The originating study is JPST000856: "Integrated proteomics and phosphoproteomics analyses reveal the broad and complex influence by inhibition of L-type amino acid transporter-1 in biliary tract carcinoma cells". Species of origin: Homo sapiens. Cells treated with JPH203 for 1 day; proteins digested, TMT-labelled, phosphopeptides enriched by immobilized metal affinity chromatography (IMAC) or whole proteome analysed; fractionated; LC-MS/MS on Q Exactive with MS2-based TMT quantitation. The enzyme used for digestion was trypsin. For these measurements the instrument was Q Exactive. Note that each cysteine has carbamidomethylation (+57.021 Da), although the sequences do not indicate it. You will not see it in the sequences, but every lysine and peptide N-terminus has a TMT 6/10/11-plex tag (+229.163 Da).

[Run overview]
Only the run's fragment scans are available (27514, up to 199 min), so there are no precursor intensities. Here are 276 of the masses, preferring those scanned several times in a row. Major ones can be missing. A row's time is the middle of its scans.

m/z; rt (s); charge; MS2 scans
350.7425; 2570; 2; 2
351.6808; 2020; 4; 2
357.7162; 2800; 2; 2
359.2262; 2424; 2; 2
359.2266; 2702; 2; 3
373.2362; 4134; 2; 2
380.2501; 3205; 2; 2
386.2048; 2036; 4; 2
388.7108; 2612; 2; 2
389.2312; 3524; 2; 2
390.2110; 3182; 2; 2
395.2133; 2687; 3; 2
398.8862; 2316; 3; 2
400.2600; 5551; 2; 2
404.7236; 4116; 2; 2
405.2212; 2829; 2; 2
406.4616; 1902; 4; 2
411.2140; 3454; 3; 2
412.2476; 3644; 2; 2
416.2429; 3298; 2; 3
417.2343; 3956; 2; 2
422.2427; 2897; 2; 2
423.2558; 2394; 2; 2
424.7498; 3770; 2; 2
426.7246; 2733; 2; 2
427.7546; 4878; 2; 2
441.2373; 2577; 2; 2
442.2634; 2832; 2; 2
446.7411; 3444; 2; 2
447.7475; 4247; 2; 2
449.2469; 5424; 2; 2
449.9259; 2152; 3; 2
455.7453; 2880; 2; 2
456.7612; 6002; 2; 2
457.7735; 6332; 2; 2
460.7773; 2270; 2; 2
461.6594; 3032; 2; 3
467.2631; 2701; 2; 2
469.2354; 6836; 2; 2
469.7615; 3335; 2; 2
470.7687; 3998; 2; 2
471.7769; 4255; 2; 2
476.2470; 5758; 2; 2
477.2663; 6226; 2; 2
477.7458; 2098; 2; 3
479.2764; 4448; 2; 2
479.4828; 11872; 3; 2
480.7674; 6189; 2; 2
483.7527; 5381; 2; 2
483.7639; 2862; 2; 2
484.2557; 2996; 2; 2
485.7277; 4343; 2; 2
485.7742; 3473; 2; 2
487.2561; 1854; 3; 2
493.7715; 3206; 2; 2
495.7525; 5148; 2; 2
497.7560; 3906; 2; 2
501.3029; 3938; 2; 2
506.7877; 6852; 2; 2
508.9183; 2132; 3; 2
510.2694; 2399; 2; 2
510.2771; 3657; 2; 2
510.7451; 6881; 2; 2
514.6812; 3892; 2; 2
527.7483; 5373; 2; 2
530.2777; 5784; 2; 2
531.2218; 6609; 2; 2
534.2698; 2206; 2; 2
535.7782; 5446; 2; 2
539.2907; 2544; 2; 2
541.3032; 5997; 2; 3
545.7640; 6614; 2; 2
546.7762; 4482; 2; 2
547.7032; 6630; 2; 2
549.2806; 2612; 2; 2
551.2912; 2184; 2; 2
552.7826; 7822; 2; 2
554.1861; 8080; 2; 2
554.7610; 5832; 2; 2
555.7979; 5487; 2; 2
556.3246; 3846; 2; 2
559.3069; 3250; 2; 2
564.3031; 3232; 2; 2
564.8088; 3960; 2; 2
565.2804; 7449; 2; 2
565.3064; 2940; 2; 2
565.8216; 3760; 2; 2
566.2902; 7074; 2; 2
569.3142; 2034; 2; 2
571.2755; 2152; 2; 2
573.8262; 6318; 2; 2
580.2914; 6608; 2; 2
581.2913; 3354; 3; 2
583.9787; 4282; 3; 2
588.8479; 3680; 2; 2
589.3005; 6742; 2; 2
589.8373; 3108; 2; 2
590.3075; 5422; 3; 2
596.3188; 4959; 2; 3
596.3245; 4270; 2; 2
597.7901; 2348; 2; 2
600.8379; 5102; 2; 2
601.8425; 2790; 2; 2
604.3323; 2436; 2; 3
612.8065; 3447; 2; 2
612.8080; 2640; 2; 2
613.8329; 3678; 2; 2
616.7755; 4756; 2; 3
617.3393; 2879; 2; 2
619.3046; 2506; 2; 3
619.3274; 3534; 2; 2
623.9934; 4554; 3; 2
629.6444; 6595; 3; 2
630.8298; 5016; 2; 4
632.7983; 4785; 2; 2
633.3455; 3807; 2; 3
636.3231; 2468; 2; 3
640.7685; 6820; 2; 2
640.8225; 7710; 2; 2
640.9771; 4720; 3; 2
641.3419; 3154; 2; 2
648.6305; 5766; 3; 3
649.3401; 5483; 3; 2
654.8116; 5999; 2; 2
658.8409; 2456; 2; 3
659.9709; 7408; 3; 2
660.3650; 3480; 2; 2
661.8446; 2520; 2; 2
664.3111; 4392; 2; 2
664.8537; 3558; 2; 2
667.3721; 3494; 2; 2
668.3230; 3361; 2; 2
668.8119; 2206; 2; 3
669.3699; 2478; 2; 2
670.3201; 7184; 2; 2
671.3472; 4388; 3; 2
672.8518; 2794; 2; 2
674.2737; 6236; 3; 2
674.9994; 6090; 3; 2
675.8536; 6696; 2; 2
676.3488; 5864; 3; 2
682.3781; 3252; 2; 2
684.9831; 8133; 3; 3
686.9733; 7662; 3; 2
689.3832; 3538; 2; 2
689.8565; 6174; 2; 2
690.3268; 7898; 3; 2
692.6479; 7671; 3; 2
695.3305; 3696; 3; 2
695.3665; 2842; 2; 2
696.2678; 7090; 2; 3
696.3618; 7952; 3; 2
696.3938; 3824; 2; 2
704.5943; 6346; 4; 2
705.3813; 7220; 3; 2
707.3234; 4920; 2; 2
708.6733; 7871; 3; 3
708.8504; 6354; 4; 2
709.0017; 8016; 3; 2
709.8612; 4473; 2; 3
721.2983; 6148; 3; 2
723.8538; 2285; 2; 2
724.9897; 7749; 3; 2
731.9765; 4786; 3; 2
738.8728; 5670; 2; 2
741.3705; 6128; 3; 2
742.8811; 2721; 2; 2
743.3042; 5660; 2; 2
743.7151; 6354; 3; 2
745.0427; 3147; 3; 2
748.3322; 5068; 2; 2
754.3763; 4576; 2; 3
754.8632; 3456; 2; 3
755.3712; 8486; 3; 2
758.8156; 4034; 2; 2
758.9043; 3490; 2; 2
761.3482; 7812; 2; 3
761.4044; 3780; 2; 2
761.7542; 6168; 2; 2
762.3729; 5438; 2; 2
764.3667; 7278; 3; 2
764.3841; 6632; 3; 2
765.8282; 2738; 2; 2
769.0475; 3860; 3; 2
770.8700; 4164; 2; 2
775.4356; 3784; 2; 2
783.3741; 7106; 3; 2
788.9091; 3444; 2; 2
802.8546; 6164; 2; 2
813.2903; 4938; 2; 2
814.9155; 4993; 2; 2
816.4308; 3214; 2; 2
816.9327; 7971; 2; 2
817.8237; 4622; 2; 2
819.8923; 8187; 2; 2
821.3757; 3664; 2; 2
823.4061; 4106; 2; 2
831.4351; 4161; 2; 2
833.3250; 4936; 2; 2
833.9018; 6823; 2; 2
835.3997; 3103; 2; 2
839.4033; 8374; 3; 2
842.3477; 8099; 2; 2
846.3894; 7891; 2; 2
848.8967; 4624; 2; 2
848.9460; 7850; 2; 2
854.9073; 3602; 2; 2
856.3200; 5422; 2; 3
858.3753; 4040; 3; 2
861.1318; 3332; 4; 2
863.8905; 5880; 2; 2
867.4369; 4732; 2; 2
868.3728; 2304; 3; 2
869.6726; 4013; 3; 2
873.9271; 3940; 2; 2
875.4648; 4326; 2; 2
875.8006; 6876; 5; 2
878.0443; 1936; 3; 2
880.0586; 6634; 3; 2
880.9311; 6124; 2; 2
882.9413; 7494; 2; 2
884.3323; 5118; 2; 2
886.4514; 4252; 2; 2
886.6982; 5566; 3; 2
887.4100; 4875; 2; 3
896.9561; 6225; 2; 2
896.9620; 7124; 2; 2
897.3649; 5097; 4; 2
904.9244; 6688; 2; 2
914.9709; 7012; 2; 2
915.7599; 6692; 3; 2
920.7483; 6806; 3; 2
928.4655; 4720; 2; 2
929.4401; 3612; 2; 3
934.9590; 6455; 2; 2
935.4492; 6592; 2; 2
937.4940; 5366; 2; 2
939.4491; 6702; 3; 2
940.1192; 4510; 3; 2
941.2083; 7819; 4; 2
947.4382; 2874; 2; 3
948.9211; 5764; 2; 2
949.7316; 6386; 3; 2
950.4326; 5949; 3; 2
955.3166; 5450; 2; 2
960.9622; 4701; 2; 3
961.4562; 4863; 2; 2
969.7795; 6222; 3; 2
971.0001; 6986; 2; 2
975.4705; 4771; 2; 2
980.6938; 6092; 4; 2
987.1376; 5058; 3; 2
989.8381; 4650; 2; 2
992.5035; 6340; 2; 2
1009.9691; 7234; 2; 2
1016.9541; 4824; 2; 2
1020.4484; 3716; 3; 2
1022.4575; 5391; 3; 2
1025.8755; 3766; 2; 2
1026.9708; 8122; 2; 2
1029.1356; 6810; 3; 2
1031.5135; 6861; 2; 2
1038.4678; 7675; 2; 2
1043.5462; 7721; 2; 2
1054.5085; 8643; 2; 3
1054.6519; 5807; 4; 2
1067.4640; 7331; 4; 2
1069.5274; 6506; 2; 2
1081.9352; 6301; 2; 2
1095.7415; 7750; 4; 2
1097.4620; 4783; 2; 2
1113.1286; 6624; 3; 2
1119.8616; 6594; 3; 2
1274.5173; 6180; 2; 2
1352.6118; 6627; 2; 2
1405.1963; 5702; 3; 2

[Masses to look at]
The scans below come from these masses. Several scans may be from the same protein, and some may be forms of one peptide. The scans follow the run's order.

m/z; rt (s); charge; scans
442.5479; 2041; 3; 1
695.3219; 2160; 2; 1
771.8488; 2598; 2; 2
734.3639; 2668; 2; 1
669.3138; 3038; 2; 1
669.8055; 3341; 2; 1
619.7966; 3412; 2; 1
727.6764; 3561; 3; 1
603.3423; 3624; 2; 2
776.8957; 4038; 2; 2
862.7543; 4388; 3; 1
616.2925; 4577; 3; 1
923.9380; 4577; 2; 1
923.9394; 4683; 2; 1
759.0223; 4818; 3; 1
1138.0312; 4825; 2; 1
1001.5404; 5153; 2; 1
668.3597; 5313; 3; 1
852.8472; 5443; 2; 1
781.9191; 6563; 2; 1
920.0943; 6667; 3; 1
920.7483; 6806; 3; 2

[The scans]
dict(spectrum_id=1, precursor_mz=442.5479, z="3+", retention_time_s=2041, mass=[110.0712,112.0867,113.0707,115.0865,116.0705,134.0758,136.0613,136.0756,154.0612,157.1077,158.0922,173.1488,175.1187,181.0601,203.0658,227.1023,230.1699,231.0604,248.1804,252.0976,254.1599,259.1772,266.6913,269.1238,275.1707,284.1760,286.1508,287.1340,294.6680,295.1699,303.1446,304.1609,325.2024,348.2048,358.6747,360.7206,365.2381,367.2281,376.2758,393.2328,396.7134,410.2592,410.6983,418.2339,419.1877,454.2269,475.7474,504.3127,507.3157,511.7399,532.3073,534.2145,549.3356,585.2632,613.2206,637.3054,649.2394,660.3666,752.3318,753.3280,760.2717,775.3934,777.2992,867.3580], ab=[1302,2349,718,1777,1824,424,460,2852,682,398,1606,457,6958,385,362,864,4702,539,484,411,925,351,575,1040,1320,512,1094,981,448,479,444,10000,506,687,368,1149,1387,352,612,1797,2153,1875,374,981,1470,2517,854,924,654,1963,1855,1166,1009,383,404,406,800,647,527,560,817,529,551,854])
Possible sequences:
1. YRQDDDQ[Deamidated]R: 0.99
Peak annotations: {"y(1)": 175.1187, "y(2)": 304.1609, "y(3)": 419.1877, "y(4)": 534.2145, "y(5)": 649.2394, "y(6)": 777.2992, "b(1)": 393.2328, "b(2)": 549.3356, "b(2)^2": 275.1707, "b(4)^2": 396.7134, "b(5)^2": 454.2269, "b(6)^2": 511.7399, "y(1)-H2O": 157.1077, "y(1)-NH3": 158.0922, "y(2)-H2O": 286.1508, "y(2)-NH3": 287.1340, "y(6)-NH3": 760.2717, "b(2)-NH3": 532.3073, "b(3)-NH3": 660.3666, "b(4)-NH3": 775.3934, "a(1)": 365.2381, "internal-DD-CO": 203.0658, "internal-DD": 231.0604, "imm(R-NH3)": 112.0867, "imm(Y)": 136.0756, "tag ion": 230.1699}

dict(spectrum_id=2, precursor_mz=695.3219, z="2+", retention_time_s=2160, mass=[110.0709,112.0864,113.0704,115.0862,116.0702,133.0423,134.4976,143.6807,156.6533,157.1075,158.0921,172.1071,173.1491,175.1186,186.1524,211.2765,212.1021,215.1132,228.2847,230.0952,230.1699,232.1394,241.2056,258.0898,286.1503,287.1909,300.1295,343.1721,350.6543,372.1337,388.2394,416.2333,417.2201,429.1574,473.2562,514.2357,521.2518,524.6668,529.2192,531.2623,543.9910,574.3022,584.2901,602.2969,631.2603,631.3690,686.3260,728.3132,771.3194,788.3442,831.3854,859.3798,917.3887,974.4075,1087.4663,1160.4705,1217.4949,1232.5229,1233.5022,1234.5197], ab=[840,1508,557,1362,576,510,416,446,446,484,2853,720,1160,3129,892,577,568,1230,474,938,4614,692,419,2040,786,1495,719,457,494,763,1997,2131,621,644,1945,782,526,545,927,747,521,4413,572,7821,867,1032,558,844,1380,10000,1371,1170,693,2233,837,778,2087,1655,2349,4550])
Possible sequences:
1. GEGEPCGGGGAGR: 0.99
Peak annotations: {"y(1)": 175.1186, "y(2)": 232.1394, "y(5)": 417.2201, "y(7)": 531.2623, "y(9)": 788.3442, "y(10)": 917.3887, "y(11)": 974.4075, "b(1)": 287.1909, "b(2)": 416.2333, "b(3)": 473.2562, "b(4)": 602.2969, "b(6)": 859.3798, "b(10)": 1087.4663, "y(1)-H2O": 157.1075, "y(1)-NH3": 158.0921, "y(2)-NH3": 215.1132, "y(3)-NH3": 286.1503, "y(4)-NH3": 343.1721, "y(7)-NH3": 514.2357, "y(9)-NH3": 771.3194, "b(4)-H2O": 584.2901, "a(2)": 388.2394, "a(4)": 574.3022, "a(6)": 831.3854, "internal-PC-CO": 230.0952, "internal-PC": 258.0898, "internal-PCGG": 372.1337, "internal-PCGGG": 429.1574, "imm(R-NH3)": 112.0864, "imm(C(cam))": 133.0423, "tag ion": 230.1699}

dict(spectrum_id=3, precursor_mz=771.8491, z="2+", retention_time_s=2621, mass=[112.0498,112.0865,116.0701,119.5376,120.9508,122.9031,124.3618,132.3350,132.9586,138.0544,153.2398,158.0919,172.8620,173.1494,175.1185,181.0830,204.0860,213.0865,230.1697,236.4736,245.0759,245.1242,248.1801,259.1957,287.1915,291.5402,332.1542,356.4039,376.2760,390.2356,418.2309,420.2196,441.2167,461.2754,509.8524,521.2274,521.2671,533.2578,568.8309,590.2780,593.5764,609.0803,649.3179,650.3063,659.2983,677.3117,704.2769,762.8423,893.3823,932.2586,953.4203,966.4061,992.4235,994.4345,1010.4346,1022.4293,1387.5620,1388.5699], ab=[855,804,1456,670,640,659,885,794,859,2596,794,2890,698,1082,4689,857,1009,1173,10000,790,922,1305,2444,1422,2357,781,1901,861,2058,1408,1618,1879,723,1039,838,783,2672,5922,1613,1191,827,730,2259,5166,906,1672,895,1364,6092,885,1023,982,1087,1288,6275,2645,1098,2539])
Possible sequences:
1. GMDGSTN[Deamidated]ETASSR: 0.99
Peak annotations: {"y(1)": 175.1185, "y(4)": 420.2196, "y(5)": 521.2671, "y(6)": 650.3063, "y(9)": 953.4203, "y(10)": 1010.4346, "b(1)": 287.1915, "b(2)": 418.2309, "b(3)": 533.2578, "b(4)": 590.2780, "b(5)": 677.3117, "b(7)": 893.3823, "b(8)": 1022.4293, "y(1)-NH3": 158.0919, "y(2)-NH3": 245.1242, "y(3)-NH3": 332.1542, "y(10)-H2O": 992.4235, "b(5)-H2O": 659.2983, "a(1)": 259.1957, "a(2)": 390.2356, "a(5)": 649.3179, "a(8)": 994.4345, "p-H2O^2": 762.8423, "internal-N[Deamidated]E": 245.0759, "imm(R-NH3)": 112.0865, "tag ion": 230.1697}

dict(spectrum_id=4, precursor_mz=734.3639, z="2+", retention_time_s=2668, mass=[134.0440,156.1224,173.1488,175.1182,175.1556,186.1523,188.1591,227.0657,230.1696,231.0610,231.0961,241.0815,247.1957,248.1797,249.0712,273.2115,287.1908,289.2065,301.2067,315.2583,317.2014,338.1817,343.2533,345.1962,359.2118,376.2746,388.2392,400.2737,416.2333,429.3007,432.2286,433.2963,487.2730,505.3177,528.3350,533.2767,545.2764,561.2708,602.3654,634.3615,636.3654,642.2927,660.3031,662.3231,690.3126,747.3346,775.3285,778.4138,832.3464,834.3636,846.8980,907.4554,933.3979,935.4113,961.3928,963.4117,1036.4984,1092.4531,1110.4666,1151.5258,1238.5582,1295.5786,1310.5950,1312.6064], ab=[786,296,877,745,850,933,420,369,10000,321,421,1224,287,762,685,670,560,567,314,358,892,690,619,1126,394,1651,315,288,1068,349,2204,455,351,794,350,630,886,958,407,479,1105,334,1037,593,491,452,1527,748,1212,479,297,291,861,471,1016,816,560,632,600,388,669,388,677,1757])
Possible sequences:
1. SN[Deamidated]EEGSEEK: 0.99
Peak annotations: {"y(1)": 376.2746, "y(2)": 505.3177, "y(3)": 634.3615, "y(5)": 778.4138, "y(6)": 907.4554, "y(7)": 1036.4984, "y(8)": 1151.5258, "b(1)": 317.2014, "b(2)": 432.2286, "b(3)": 561.2708, "b(4)": 690.3126, "b(5)": 747.3346, "b(6)": 834.3636, "b(7)": 963.4117, "b(8)": 1092.4531, "a(1)": 289.2065, "a(3)": 533.2767, "a(4)": 662.3231, "a(7)": 935.4113, "tag ion": 230.1696}

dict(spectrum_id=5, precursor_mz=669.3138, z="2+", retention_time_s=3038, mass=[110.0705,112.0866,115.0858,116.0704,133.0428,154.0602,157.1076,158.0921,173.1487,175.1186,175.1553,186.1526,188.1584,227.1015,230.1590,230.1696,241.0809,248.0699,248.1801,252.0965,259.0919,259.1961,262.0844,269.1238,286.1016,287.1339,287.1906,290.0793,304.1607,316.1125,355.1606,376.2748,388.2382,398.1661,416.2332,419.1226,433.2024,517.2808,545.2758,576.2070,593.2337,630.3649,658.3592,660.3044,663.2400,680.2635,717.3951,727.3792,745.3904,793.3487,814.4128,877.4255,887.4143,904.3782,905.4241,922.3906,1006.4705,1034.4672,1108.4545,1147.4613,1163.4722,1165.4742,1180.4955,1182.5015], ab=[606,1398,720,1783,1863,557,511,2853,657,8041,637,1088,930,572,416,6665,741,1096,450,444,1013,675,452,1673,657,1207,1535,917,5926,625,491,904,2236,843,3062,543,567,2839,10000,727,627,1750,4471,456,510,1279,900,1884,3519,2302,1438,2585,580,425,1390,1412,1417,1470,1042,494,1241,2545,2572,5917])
Possible sequences:
1. GEELSCEER: 0.99
Peak annotations: {"y(1)": 175.1186, "y(2)": 304.1607, "y(3)": 433.2024, "y(4)": 593.2337, "y(5)": 680.2635, "y(6)": 793.3487, "y(7)": 922.3906, "b(1)": 287.1906, "b(2)": 416.2332, "b(3)": 545.2758, "b(4)": 658.3592, "b(5)": 745.3904, "b(6)": 905.4241, "b(7)": 1034.4672, "y(1)-H2O": 157.1076, "y(1)-NH3": 158.0921, "y(2)-NH3": 287.1339, "y(4)-NH3": 576.2070, "y(5)-NH3": 663.2400, "y(7)-H2O": 904.3782, "b(5)-H2O": 727.3792, "b(6)-H2O": 887.4143, "a(1)": 259.1961, "a(2)": 388.2382, "a(3)": 517.2808, "a(4)": 630.3649, "a(5)": 717.3951, "a(6)": 877.4255, "a(7)": 1006.4705, "p-H2O^2": 660.3044, "internal-EE-H2O": 241.0809, "internal-SC": 248.0699, "internal-EE": 259.0919, "internal-CE-CO": 262.0844, "internal-CE": 290.0793, "internal-CEE": 419.1226, "imm(R-NH3)": 112.0866, "imm(C(cam))": 133.0428, "tag ion": 230.1696}

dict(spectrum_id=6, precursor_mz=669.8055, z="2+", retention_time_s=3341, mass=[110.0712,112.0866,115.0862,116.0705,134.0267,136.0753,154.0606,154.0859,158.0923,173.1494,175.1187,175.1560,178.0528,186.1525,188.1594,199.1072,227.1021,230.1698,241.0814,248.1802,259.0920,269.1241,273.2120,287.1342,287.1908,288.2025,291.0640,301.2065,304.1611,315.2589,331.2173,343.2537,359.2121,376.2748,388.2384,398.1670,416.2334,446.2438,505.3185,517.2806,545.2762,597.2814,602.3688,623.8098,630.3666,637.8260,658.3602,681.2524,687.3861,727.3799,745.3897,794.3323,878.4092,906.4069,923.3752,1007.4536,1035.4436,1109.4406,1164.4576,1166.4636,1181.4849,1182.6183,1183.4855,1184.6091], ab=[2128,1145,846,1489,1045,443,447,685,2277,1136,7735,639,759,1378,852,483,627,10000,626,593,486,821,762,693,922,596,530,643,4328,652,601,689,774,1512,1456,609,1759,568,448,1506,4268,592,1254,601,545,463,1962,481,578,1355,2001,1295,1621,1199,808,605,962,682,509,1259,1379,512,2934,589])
Possible sequences: unknown

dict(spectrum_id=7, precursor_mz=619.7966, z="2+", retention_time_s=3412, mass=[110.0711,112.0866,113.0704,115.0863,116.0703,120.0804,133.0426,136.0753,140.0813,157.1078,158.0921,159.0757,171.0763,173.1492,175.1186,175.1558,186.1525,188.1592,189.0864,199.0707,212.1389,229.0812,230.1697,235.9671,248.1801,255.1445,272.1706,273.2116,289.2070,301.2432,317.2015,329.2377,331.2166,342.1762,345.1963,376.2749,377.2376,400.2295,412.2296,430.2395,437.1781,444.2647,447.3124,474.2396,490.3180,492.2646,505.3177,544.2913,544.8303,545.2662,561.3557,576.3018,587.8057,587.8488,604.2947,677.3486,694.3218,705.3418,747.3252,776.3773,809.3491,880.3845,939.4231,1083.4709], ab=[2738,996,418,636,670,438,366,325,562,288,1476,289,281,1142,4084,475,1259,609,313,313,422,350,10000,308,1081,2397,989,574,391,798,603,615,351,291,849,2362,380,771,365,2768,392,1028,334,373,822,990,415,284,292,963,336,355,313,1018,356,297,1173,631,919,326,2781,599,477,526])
Possible sequences:
1. FDSDDASPR: 0.99
Peak annotations: {"y(1)": 175.1186, "y(2)": 272.1706, "y(4)": 430.2395, "y(5)": 545.2662, "y(7)": 747.3252, "b(1)": 377.2376, "b(2)": 492.2646, "b(4)": 694.3218, "b(5)": 809.3491, "b(6)": 880.3845, "y(1)-H2O": 157.1078, "y(1)-NH3": 158.0921, "y(2)-NH3": 255.1445, "y(3)-NH3": 342.1762, "y(4)-H2O": 412.2296, "imm(R-NH3)": 112.0866, "imm(F)": 120.0804, "tag ion": 230.1697}

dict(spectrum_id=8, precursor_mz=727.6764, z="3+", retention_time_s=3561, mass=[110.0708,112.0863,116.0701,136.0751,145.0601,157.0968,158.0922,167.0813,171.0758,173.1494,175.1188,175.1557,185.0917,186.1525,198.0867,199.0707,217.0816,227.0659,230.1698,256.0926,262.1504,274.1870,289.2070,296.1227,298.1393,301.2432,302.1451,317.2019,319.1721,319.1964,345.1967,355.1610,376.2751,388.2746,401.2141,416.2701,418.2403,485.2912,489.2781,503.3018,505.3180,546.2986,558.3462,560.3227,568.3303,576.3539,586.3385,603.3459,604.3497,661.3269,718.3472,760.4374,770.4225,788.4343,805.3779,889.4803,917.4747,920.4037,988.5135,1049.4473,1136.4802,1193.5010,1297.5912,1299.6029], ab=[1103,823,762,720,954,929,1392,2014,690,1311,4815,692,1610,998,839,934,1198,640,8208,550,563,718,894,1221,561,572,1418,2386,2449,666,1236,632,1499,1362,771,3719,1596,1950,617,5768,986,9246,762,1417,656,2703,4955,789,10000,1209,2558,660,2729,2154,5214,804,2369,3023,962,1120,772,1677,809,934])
Possible sequences:
1. SVSTPSEAGSQ[Deamidated]DSGDGAVGSR: 0.99
Peak annotations: {"y(1)": 175.1188, "y(2)": 262.1504, "y(3)": 319.1721, "y(4)": 418.2403, "y(5)": 489.2781, "y(6)": 546.2986, "y(7)": 661.3269, "y(8)": 718.3472, "y(9)": 805.3779, "y(10)": 920.4037, "y(11)": 1049.4473, "y(12)": 1136.4802, "y(13)": 1193.5010, "b(1)": 317.2019, "b(2)": 416.2701, "b(3)": 503.3018, "b(4)": 604.3497, "b(6)": 788.4343, "b(7)": 917.4747, "b(8)": 988.5135, "y(1)-NH3": 158.0922, "y(3)-NH3": 302.1451, "y(4)-NH3": 401.2141, "b(3)-H2O": 485.2912, "b(4)-H2O": 586.3385, "b(6)-H2O": 770.4225, "a(1)": 289.2070, "a(2)": 388.2746, "a(4)": 576.3539, "a(6)": 760.4374, "a(7)": 889.4803, "internal-GS": 145.0601, "internal-VG": 157.0968, "internal-PS-H2O": 167.0813, "internal-PS": 185.0917, "internal-SE-H2O": 199.0707, "internal-SE": 217.0816, "imm(R-NH3)": 112.0863, "tag ion": 230.1698}

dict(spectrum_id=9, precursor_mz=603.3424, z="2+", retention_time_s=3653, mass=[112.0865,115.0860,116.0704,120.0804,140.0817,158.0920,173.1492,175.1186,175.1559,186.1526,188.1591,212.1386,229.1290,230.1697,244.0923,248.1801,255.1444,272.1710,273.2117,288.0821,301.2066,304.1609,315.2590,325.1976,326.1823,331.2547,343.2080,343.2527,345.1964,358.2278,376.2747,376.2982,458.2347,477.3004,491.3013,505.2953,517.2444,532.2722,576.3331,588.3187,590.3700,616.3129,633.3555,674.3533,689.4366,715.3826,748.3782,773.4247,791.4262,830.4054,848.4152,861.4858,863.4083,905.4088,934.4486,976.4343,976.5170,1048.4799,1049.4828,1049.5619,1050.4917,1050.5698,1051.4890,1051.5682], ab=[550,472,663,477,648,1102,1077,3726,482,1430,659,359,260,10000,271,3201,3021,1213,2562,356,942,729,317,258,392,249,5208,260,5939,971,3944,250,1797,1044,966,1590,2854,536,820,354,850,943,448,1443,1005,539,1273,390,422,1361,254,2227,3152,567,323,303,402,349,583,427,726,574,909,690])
Possible sequences:
1. N[Deamidated]GDVVDK: 0.98
Peak annotations: {"y(1)": 376.2747, "y(2)": 491.3013, "y(3)": 590.3700, "y(4)": 689.4366, "y(6)": 861.4858, "b(1)": 345.1964, "b(3)": 517.2444, "b(4)": 616.3129, "b(5)": 715.3826, "b(6)": 830.4054, "a(4)": 588.3187, "tag ion": 230.1697}

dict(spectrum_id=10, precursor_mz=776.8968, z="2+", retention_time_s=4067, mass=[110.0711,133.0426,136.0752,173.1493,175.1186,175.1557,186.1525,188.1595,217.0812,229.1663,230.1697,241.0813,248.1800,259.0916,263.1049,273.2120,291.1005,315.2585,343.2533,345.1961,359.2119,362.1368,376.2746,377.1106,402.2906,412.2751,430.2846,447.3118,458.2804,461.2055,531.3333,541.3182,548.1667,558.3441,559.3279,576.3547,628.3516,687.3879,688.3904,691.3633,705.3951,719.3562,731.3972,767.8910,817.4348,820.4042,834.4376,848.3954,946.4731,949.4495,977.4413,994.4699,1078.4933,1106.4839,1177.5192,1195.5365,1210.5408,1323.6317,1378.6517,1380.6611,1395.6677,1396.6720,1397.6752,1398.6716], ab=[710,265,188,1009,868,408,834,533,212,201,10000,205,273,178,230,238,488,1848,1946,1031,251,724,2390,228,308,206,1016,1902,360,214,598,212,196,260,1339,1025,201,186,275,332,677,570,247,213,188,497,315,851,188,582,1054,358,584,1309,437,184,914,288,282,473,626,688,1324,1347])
Possible sequences:
1. LSECEEQ[Deamidated]AK: 0.99
Peak annotations: {"y(1)": 376.2746, "y(2)": 447.3118, "y(3)": 576.3547, "y(4)": 705.3951, "y(5)": 834.4376, "y(6)": 994.4699, "y(8)": 1210.5408, "b(1)": 343.2533, "b(2)": 430.2846, "b(3)": 559.3279, "b(4)": 719.3562, "b(5)": 848.3954, "b(6)": 977.4413, "b(7)": 1106.4839, "b(8)": 1177.5192, "y(3)-H2O": 558.3441, "y(4)-H2O": 687.3879, "b(2)-H2O": 412.2751, "b(3)-H2O": 541.3182, "a(1)": 315.2585, "a(2)": 402.2906, "a(3)": 531.3333, "a(4)": 691.3633, "a(5)": 820.4042, "a(6)": 949.4495, "a(7)": 1078.4933, "p-H2O^2": 767.8910, "internal-SE": 217.0812, "internal-EE-H2O": 241.0813, "internal-EE": 259.0916, "internal-SEC": 377.1106, "internal-ECEE": 548.1667, "imm(C(cam))": 133.0426, "tag ion": 230.1697}

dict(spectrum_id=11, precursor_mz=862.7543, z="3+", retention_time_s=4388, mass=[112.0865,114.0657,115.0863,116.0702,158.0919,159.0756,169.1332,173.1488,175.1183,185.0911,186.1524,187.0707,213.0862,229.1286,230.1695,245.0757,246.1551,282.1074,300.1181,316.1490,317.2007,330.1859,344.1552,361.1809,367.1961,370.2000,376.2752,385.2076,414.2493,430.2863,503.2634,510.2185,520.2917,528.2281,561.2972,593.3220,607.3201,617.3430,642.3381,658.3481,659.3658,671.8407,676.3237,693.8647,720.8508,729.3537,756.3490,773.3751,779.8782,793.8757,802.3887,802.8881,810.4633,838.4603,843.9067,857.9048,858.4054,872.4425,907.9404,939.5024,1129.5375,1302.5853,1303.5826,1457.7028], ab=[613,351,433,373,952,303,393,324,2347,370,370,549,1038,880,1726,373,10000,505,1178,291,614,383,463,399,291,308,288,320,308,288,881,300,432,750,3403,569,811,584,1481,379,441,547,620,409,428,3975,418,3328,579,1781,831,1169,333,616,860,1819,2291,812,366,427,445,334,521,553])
Possible sequences:
1. SGERPVTAGEEDEQVPDSIDAR: 0.99
Peak annotations: {"y(1)": 175.1183, "y(2)": 246.1551, "y(3)": 361.1809, "y(5)": 561.2972, "y(6)": 676.3237, "y(7)": 773.3751, "y(8)": 872.4425, "y(10)": 1129.5375, "b(1)": 317.2007, "b(3)": 503.2634, "b(4)": 659.3658, "b(4)^2": 330.1859, "b(10)^2": 607.3201, "b(11)^2": 671.8407, "b(12)": 1457.7028, "b(12)^2": 729.3537, "b(13)^2": 793.8757, "b(14)^2": 857.9048, "y(1)-NH3": 158.0919, "y(2)-NH3": 229.1286, "y(3)-NH3": 344.1552, "y(7)-NH3": 756.3490, "b(4)-NH3": 642.3381, "b(5)-NH3^2": 370.2000, "b(6)-NH3": 838.4603, "b(7)-NH3": 939.5024, "internal-GE-CO": 159.0756, "internal-PD-CO": 185.0911, "internal-GE": 187.0707, "internal-PD": 213.0862, "internal-ED": 245.0757, "internal-PDS-H2O": 282.1074, "internal-PDS": 300.1181, "internal-DSI": 316.1490, "internal-PDSID": 528.2281, "imm(R-NH3)": 112.0865, "tag ion": 230.1695, "b(14)^2 iso1": 858.4054}

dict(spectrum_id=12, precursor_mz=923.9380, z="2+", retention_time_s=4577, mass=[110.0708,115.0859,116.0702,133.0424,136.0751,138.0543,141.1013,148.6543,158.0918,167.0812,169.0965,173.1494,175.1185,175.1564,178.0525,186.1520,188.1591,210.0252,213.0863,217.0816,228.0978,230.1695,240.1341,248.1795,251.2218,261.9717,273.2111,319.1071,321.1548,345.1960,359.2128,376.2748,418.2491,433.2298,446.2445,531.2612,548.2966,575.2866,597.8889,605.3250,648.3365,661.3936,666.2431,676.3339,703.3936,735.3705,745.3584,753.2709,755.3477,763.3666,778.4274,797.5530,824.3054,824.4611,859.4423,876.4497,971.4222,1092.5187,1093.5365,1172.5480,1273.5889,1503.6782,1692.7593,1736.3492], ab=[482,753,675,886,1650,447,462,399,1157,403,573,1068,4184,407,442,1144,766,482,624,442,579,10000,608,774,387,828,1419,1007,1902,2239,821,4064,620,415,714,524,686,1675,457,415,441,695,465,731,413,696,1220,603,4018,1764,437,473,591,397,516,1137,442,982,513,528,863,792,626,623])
Possible sequences:
1. DTQ[Deamidated]TSITDSCAVYR: 0.99
Peak annotations: {"y(1)": 175.1185, "y(6)": 755.3477, "y(8)": 971.4222, "b(1)": 345.1960, "b(2)": 446.2445, "b(3)": 575.2866, "b(4)": 676.3339, "b(5)": 763.3666, "b(6)": 876.4497, "b(8)": 1092.5187, "y(1)-NH3": 158.0918, "y(2)-NH3": 321.1548, "b(5)-H2O": 745.3584, "a(2)": 418.2491, "a(4)": 648.3365, "a(5)": 735.3705, "internal-SCA": 319.1071, "imm(C(cam))": 133.0424, "imm(Y)": 136.0751, "tag ion": 230.1695}

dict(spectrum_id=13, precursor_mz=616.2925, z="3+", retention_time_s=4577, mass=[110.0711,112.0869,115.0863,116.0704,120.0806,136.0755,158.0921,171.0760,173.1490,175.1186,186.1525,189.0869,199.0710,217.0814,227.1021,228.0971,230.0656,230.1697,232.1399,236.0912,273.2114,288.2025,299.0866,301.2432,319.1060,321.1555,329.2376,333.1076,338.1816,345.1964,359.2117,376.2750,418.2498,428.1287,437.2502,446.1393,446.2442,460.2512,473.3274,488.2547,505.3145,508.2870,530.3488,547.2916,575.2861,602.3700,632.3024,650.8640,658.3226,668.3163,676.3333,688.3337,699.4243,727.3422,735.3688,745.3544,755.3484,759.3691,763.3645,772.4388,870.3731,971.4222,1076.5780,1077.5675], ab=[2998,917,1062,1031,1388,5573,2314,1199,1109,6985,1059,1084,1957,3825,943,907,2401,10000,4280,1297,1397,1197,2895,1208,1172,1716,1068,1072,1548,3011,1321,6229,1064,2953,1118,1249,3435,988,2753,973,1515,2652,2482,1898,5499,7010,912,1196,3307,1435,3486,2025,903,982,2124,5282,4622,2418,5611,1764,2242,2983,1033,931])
Same neutral mass as scan 12, at another charge and at about the same time. Recurring here: that scan's b(1), b(2), b(3), b(4), b(5), y(1), y(6) and y(8).
Possible sequences:
1. DTQ[Deamidated]TSITDSCAVYR: 0.99
Peak annotations: {"y(1)": 175.1186, "y(2)": 338.1816, "y(3)": 437.2502, "y(4)": 508.2870, "y(5)": 668.3163, "y(6)": 755.3484, "y(7)": 870.3731, "y(8)": 971.4222, "b(1)": 345.1964, "b(2)": 446.2442, "b(3)": 575.2861, "b(4)": 676.3333, "b(5)": 763.3645, "y(1)-NH3": 158.0921, "y(2)-NH3": 321.1555, "b(4)-H2O": 658.3226, "b(5)-H2O": 745.3544, "a(2)": 418.2498, "a(3)": 547.2916, "a(5)": 735.3688, "internal-TS-H2O": 171.0760, "internal-TS": 189.0869, "internal-TD-H2O": 199.0710, "internal-TD": 217.0814, "internal-SCA": 319.1060, "imm(R-NH3)": 112.0869, "imm(Y)": 136.0755, "tag ion": 230.1697}

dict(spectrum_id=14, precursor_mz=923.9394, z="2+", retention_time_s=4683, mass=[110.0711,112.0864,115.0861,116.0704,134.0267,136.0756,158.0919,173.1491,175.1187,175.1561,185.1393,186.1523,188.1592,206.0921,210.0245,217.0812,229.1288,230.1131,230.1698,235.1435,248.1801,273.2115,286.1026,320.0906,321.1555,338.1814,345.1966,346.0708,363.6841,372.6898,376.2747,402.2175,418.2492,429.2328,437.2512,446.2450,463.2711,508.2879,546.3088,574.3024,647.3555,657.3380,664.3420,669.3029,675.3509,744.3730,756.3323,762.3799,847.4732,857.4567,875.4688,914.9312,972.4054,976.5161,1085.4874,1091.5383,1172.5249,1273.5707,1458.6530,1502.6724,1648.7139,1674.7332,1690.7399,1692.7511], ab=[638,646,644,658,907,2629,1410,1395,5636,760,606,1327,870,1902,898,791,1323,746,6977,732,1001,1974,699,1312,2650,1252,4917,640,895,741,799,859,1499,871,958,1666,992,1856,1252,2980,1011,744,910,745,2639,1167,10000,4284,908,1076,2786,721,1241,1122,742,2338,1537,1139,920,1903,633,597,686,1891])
Possible sequences: none found

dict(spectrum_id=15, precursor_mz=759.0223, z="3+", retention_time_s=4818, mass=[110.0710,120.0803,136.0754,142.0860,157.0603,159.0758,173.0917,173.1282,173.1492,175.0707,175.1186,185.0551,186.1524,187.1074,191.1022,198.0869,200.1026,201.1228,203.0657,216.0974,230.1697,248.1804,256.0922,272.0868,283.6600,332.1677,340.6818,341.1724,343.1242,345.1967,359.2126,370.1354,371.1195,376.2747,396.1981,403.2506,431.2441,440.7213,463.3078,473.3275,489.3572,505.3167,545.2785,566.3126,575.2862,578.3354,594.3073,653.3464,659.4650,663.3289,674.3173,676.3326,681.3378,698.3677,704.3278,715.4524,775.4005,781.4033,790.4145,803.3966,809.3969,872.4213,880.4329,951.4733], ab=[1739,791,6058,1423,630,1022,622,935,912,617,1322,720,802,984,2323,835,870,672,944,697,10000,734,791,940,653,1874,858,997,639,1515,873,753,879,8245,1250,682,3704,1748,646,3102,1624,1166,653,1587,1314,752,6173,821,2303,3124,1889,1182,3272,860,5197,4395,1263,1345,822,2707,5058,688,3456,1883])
Possible sequences:
1. GGSYSQAASSN[Deamidated]SAQGSDVSLTA: 0.70
2. GGSYSQAASSNSAQ[Deamidated]GSDVSLTA: 0.15
Peak annotations under the best match: {"y(2)": 191.1022, "b(3)": 431.2441, "b(4)": 594.3073, "b(5)": 681.3378, "b(6)": 809.3969, "b(7)": 880.4329, "b(8)": 951.4733, "y(2)-H2O": 173.0917, "b(5)-H2O": 663.3289, "a(3)": 403.2506, "a(4)": 566.3126, "a(5)": 653.3464, "a(6)": 781.4033, "imm(Y)": 136.0754, "tag ion": 230.1697}

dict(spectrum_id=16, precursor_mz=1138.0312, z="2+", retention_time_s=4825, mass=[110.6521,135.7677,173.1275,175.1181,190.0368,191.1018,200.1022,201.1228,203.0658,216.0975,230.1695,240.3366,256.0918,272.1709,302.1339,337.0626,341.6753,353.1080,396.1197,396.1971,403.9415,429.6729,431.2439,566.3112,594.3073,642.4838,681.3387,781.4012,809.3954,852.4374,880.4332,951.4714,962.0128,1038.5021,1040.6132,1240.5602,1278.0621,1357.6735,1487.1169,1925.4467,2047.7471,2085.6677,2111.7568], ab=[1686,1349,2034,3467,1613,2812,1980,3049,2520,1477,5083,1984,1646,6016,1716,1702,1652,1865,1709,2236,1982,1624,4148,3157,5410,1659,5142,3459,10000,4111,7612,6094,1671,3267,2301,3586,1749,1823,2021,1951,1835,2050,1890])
Possible sequences:
1. GGSYSQAASSN[Deamidated]SAQGSDVSLTA: 0.90
Peak annotations: {"y(2)": 191.1018, "b(3)": 431.2439, "b(4)": 594.3073, "b(5)": 681.3387, "b(6)": 809.3954, "b(7)": 880.4332, "b(8)": 951.4714, "b(9)": 1038.5021, "b(11)": 1240.5602, "a(4)": 566.3112, "a(6)": 781.4012, "a(7)": 852.4374, "internal-SDV": 302.1339, "tag ion": 230.1695}

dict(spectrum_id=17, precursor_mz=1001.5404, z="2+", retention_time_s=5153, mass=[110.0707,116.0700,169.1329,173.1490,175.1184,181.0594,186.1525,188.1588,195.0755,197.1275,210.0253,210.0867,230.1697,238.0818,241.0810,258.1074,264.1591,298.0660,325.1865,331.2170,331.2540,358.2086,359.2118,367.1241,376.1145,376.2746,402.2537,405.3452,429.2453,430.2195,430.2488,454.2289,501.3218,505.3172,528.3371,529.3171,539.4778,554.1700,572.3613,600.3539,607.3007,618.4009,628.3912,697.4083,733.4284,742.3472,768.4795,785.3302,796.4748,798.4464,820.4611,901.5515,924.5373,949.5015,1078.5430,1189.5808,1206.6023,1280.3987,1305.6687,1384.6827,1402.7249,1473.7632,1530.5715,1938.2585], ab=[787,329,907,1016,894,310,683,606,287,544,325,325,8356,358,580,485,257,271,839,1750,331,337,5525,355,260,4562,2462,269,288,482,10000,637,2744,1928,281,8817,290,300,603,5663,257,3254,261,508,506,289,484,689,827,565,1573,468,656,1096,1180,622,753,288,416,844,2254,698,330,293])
Possible sequences:
1. EAVAPVQEESDLEK: 0.99
Peak annotations: {"y(1)": 376.2746, "y(2)": 505.3172, "y(3)": 618.4009, "y(4)": 733.4284, "y(5)": 820.4611, "y(6)": 949.5015, "y(7)": 1078.5430, "y(8)": 1206.6023, "y(9)": 1305.6687, "y(10)": 1402.7249, "y(11)": 1473.7632, "b(1)": 359.2118, "b(2)": 430.2488, "b(3)": 529.3171, "b(4)": 600.3539, "b(5)": 697.4083, "b(6)": 796.4748, "b(7)": 924.5373, "b(11)": 1384.6827, "y(8)-NH3": 1189.5808, "a(1)": 331.2170, "a(2)": 402.2537, "a(3)": 501.3218, "a(4)": 572.3613, "a(6)": 768.4795, "internal-PV-CO": 169.1329, "internal-PV": 197.1275, "internal-QE": 258.1074, "internal-PVQ": 325.1865, "internal-PVQE": 454.2289, "tag ion": 230.1697}

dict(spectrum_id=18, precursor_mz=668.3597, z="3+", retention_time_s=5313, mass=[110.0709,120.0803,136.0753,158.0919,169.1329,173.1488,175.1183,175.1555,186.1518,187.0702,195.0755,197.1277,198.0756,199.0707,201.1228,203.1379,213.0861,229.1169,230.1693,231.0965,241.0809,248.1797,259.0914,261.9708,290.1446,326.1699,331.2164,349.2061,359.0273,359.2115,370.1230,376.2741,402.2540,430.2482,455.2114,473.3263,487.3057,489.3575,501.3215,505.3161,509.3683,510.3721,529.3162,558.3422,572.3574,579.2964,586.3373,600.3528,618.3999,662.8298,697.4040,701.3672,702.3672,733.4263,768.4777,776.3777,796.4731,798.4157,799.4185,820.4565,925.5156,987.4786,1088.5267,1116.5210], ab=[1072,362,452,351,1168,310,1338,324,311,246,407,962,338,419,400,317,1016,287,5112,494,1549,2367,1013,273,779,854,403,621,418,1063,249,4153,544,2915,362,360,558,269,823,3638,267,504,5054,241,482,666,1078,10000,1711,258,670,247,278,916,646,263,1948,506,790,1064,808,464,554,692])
Relative to scan 17, this peptide measures about 0.99 Da heavier. Shared peaks include that scan's b(4), b(5), b(6), y(1), y(2), y(3), y(4) and y(5). Moved by the same mass: scan 17's b(7) to 925.5156.
Possible sequences:
1. EAVAPVQ[Deamidated]EESDLEK: 0.98
Peak annotations: {"y(1)": 376.2741, "y(2)": 505.3161, "y(3)": 618.3999, "y(4)": 733.4263, "y(5)": 820.4565, "b(1)": 359.2115, "b(2)": 430.2482, "b(3)": 529.3162, "b(4)": 600.3528, "b(5)": 697.4040, "b(6)": 796.4731, "b(7)": 925.5156, "y(2)-H2O": 487.3057, "a(1)": 331.2164, "a(2)": 402.2540, "a(3)": 501.3215, "a(4)": 572.3574, "a(6)": 768.4777, "internal-PV-CO": 169.1329, "internal-PV": 197.1277, "internal-VQ[Deamidated]-CO": 201.1228, "internal-VQ[Deamidated]": 229.1169, "internal-Q[Deamidated]E-CO": 231.0965, "internal-Q[Deamidated]E-H2O": 241.0809, "internal-Q[Deamidated]E": 259.0914, "internal-PVQ[Deamidated]": 326.1699, "internal-PVQ[Deamidated]E": 455.2114, "tag ion": 230.1693}

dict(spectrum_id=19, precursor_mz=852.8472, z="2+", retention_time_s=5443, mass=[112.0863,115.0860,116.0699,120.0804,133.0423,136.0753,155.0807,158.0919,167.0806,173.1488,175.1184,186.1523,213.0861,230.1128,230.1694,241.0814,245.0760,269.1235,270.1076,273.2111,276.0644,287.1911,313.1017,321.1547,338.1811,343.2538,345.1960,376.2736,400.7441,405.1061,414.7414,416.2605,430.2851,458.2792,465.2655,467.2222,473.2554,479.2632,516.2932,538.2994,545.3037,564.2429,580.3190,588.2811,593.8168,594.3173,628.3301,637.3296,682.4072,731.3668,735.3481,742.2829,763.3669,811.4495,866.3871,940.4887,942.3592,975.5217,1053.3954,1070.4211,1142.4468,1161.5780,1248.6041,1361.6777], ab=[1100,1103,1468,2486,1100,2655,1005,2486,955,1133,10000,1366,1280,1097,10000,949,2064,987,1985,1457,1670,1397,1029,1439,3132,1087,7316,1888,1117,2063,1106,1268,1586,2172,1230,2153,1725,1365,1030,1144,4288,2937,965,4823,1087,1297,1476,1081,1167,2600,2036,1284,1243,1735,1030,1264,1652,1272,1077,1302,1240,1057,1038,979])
Possible sequences: no peptide assigned

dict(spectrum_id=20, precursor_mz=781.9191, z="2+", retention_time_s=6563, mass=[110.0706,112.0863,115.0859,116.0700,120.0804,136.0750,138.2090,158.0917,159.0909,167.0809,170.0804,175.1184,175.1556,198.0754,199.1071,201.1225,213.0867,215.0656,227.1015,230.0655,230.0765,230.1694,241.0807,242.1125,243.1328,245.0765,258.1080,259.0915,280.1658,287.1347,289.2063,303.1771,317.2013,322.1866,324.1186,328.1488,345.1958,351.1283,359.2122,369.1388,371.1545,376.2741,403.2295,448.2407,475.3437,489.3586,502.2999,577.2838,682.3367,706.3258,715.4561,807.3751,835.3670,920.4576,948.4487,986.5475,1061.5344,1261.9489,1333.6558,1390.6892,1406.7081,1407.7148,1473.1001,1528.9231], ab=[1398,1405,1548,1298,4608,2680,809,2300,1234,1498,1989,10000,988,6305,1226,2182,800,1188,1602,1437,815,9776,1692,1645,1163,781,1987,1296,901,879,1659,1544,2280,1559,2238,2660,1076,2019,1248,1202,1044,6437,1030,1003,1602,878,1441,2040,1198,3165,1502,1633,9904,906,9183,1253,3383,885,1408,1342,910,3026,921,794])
Possible sequences:
1. SMEEQ[Deamidated]LLVVER: 0.99
Peak annotations: {"y(1)": 175.1184, "y(3)": 403.2295, "y(4)": 502.2999, "y(8)": 986.5475, "b(1)": 317.2013, "b(2)": 448.2407, "b(3)": 577.2838, "b(4)": 706.3258, "b(5)": 835.3670, "b(6)": 948.4487, "b(7)": 1061.5344, "y(1)-NH3": 158.0917, "y(2)-NH3": 287.1347, "a(1)": 289.2063, "a(5)": 807.3751, "a(6)": 920.4576, "imm(R-NH3)": 112.0863, "tag ion": 230.1694}

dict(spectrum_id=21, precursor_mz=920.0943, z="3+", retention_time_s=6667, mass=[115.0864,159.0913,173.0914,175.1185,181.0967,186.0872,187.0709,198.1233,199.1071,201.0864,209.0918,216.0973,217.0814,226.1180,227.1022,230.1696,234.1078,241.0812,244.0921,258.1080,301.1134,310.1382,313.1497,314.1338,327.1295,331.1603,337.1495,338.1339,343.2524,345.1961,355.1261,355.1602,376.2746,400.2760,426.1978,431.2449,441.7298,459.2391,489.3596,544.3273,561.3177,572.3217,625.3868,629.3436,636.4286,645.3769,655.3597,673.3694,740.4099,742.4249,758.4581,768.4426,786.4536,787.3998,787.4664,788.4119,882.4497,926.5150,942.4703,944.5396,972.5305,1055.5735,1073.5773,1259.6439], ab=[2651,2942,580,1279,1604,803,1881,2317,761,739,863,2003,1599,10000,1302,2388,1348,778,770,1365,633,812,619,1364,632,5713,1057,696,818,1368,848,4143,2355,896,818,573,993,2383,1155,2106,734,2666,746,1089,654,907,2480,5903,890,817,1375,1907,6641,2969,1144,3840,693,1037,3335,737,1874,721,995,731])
Possible sequences:
1. DNLTLWTADNAGEEGGEAPQEPQS: 0.90
Peak annotations: {"y(2)": 234.1078, "y(3)": 331.1603, "b(1)": 345.1961, "b(2)": 459.2391, "b(3)": 572.3217, "b(4)": 673.3694, "b(5)": 786.4536, "b(6)": 972.5305, "b(7)": 1073.5773, "b(9)": 1259.6439, "y(2)-H2O": 216.0973, "y(2)-NH3": 217.0814, "y(3)-H2O": 313.1497, "y(3)-NH3": 314.1338, "b(4)-H2O": 655.3597, "b(5)-H2O": 768.4426, "b(7)-H2O": 1055.5735, "a(2)": 431.2449, "a(3)": 544.3273, "a(4)": 645.3769, "a(5)": 758.4581, "a(6)": 944.5396, "internal-TA": 173.0914, "internal-NA": 186.0872, "internal-AD": 187.0709, "internal-PQ-CO": 198.1233, "internal-EP-CO": 199.1071, "internal-EA": 201.0864, "internal-EP-H2O": 209.0918, "internal-PQ": 226.1180, "internal-EP": 227.1022, "internal-EGG": 244.0921, "internal-QE": 258.1080, "internal-ADN": 301.1134, "internal-PQE-H2O": 337.1495, "internal-PQE": 355.1602, "internal-EAPQ": 426.1978, "imm(W)": 159.0913, "tag ion": 230.1696}
Further peaks fit a co-eluting peptide: LGPQDSDPTEANLESADPELCIR [z=3] - y(1) 175.1185, b(2) 400.2760, y(4) 561.3177, b(4) 625.3868, b(5) 740.4099, b(7) 942.4703

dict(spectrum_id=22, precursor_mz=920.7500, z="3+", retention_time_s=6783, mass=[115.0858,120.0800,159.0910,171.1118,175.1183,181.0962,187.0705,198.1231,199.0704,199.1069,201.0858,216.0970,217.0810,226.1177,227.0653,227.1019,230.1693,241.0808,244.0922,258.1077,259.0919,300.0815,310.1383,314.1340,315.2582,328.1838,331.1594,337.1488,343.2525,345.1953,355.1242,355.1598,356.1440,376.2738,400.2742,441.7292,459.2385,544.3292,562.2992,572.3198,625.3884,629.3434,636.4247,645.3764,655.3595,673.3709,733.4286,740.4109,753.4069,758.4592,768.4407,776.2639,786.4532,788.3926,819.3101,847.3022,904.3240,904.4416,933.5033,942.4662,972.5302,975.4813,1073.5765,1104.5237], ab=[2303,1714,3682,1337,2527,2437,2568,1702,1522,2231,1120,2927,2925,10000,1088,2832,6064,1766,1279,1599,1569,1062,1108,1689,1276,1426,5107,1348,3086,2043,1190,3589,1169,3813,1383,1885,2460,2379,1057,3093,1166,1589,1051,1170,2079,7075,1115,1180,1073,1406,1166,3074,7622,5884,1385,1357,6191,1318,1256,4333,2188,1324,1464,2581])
Compared with scan 21, this peptide measures about 1.97 Da heavier. The peaks in common include that scan's b(1), b(2), b(3), b(4), b(5), b(6), b(7) and y(3).
Possible sequences:
1. DNLTLWTADN[Deamidated]AGEEGGEAPQ[Deamidated]EPQS: 0.65
2. DNLTLWTADN[Deamidated]AGEEGGEAPQEPQS picked at isotope +1: 0.10
Peak annotations under the best match: {"y(3)": 331.1594, "b(1)": 345.1953, "b(2)": 459.2385, "b(3)": 572.3198, "b(4)": 673.3709, "b(5)": 786.4532, "b(6)": 972.5302, "b(7)": 1073.5765, "y(2)-H2O": 216.0970, "y(2)-NH3": 217.0810, "y(3)-NH3": 314.1340, "b(4)-H2O": 655.3595, "b(5)-H2O": 768.4407, "a(3)": 544.3292, "a(4)": 645.3764, "a(5)": 758.4592, "internal-N[Deamidated]AG": 244.0922, "internal-AGE": 258.1077, "internal-EPQ-H2O": 337.1488, "internal-EPQ": 355.1598, "internal-PQ[Deamidated]E": 356.1440, "imm(W)": 159.0910, "tag ion": 230.1693}

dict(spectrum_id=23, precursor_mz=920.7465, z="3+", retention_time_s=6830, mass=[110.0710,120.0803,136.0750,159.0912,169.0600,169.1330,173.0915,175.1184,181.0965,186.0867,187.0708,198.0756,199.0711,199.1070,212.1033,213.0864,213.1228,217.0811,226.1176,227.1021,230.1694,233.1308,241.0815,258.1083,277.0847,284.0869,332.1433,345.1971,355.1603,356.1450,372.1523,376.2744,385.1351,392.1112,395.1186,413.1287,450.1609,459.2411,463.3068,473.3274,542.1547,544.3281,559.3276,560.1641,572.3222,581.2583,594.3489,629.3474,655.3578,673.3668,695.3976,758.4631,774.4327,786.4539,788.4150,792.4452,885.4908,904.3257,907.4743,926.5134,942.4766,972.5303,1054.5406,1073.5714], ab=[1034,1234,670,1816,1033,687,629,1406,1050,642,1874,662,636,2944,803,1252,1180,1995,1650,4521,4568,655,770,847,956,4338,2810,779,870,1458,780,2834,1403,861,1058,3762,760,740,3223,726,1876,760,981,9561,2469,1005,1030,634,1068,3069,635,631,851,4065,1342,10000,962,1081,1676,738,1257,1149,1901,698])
Possible sequences:
1. DNLTLWTADN[Deamidated]AGEEGGEAPQEPQ[Deamidated]S: 0.40
2. DNLTLWTADNAGEEGGEAPQ[Deamidated]EPQ[Deamidated]S: 0.30
Peak annotations under the best match: {"y(3)": 332.1433, "b(1)": 345.1971, "b(2)": 459.2411, "b(3)": 572.3222, "b(4)": 673.3668, "b(5)": 786.4539, "b(6)": 972.5303, "b(7)": 1073.5714, "y(2)-H2O": 217.0811, "b(4)-H2O": 655.3578, "a(3)": 544.3281, "a(5)": 758.4631, "imm(W)": 159.0912, "tag ion": 230.1694}

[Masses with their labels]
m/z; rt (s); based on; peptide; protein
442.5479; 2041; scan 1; YRQDDDQ[Deamidated]R; SND1
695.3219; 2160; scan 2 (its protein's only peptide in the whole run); GEGEPCGGGGAGR; IGFBP7 (rests on one peptide)
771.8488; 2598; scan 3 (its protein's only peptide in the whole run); GMDGSTN[Deamidated]ETASSR; RRP15 (rests on one peptide)
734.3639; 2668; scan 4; SN[Deamidated]EEGSEEK; SFN
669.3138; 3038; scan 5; GEELSCEER; SFN
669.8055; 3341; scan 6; unlabelled; -
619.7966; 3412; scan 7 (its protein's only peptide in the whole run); FDSDDASPR; HLA-H (rests on one peptide)
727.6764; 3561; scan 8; SVSTPSEAGSQ[Deamidated]DSGDGAVGSR; DYNC1I2
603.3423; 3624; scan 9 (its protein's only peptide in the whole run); N[Deamidated]GDVVDK; TXN2 (rests on one peptide)
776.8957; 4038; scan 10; LSECEEQ[Deamidated]AK; SND1
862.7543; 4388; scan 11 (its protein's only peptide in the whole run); SGERPVTAGEEDEQVPDSIDAR; CIAO2B (rests on one peptide)
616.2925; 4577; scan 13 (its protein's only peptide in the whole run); DTQ[Deamidated]TSITDSCAVYR; SRPRB (rests on one peptide)
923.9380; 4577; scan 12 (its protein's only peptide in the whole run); DTQ[Deamidated]TSITDSCAVYR; SRPRB (rests on one peptide)
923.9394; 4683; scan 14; unlabelled; -
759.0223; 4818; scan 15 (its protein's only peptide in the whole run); GGSYSQAASSN[Deamidated]SAQGSDVSLTA (uncertain); HLA-H (rests on one peptide)
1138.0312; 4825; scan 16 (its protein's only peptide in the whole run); GGSYSQAASSN[Deamidated]SAQGSDVSLTA; HLA-H (rests on one peptide)
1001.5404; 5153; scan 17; EAVAPVQEESDLEK; DYNC1I2
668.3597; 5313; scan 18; EAVAPVQ[Deamidated]EESDLEK; DYNC1I2
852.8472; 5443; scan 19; unlabelled; -
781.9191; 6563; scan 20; SMEEQ[Deamidated]LLVVER; NOP14
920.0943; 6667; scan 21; DNLTLWTADNAGEEGGEAPQEPQS; SFN
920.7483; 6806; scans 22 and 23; DNLTLWTADN[Deamidated]AGEEGGEAPQ[Deamidated]EPQS (uncertain); SFN, if the peptide is right

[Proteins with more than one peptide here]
- Scans 1 and 10: 2 peptides of Staphylococcal nuclease domain-containing protein 1 (SND1, Q7KZF4). These scans cover residues 149-157 and 465-472 of its 910 residues.
- Scans 4, 5 and 21: 3 peptides of 14-3-3 protein sigma (SFN, P31947). These scans cover residues 33-41, 69-77 and 225-248 of its 248 residues. Scans 22 and 23 may belong here too.
- Scans 7, 15 and 16: 2 peptides of Putative HLA class I histocompatibility antigen, alpha chain H (HLA-H, P01893). These scans cover residues 60-68 and 341-362 of its 362 residues.
- Scans 8, 17 and 18: 2 peptides of Cytoplasmic dynein 1 intermediate chain 2 (DYNC1I2, Q13409). These scans cover residues 42-55 and 92-112 of its 638 residues.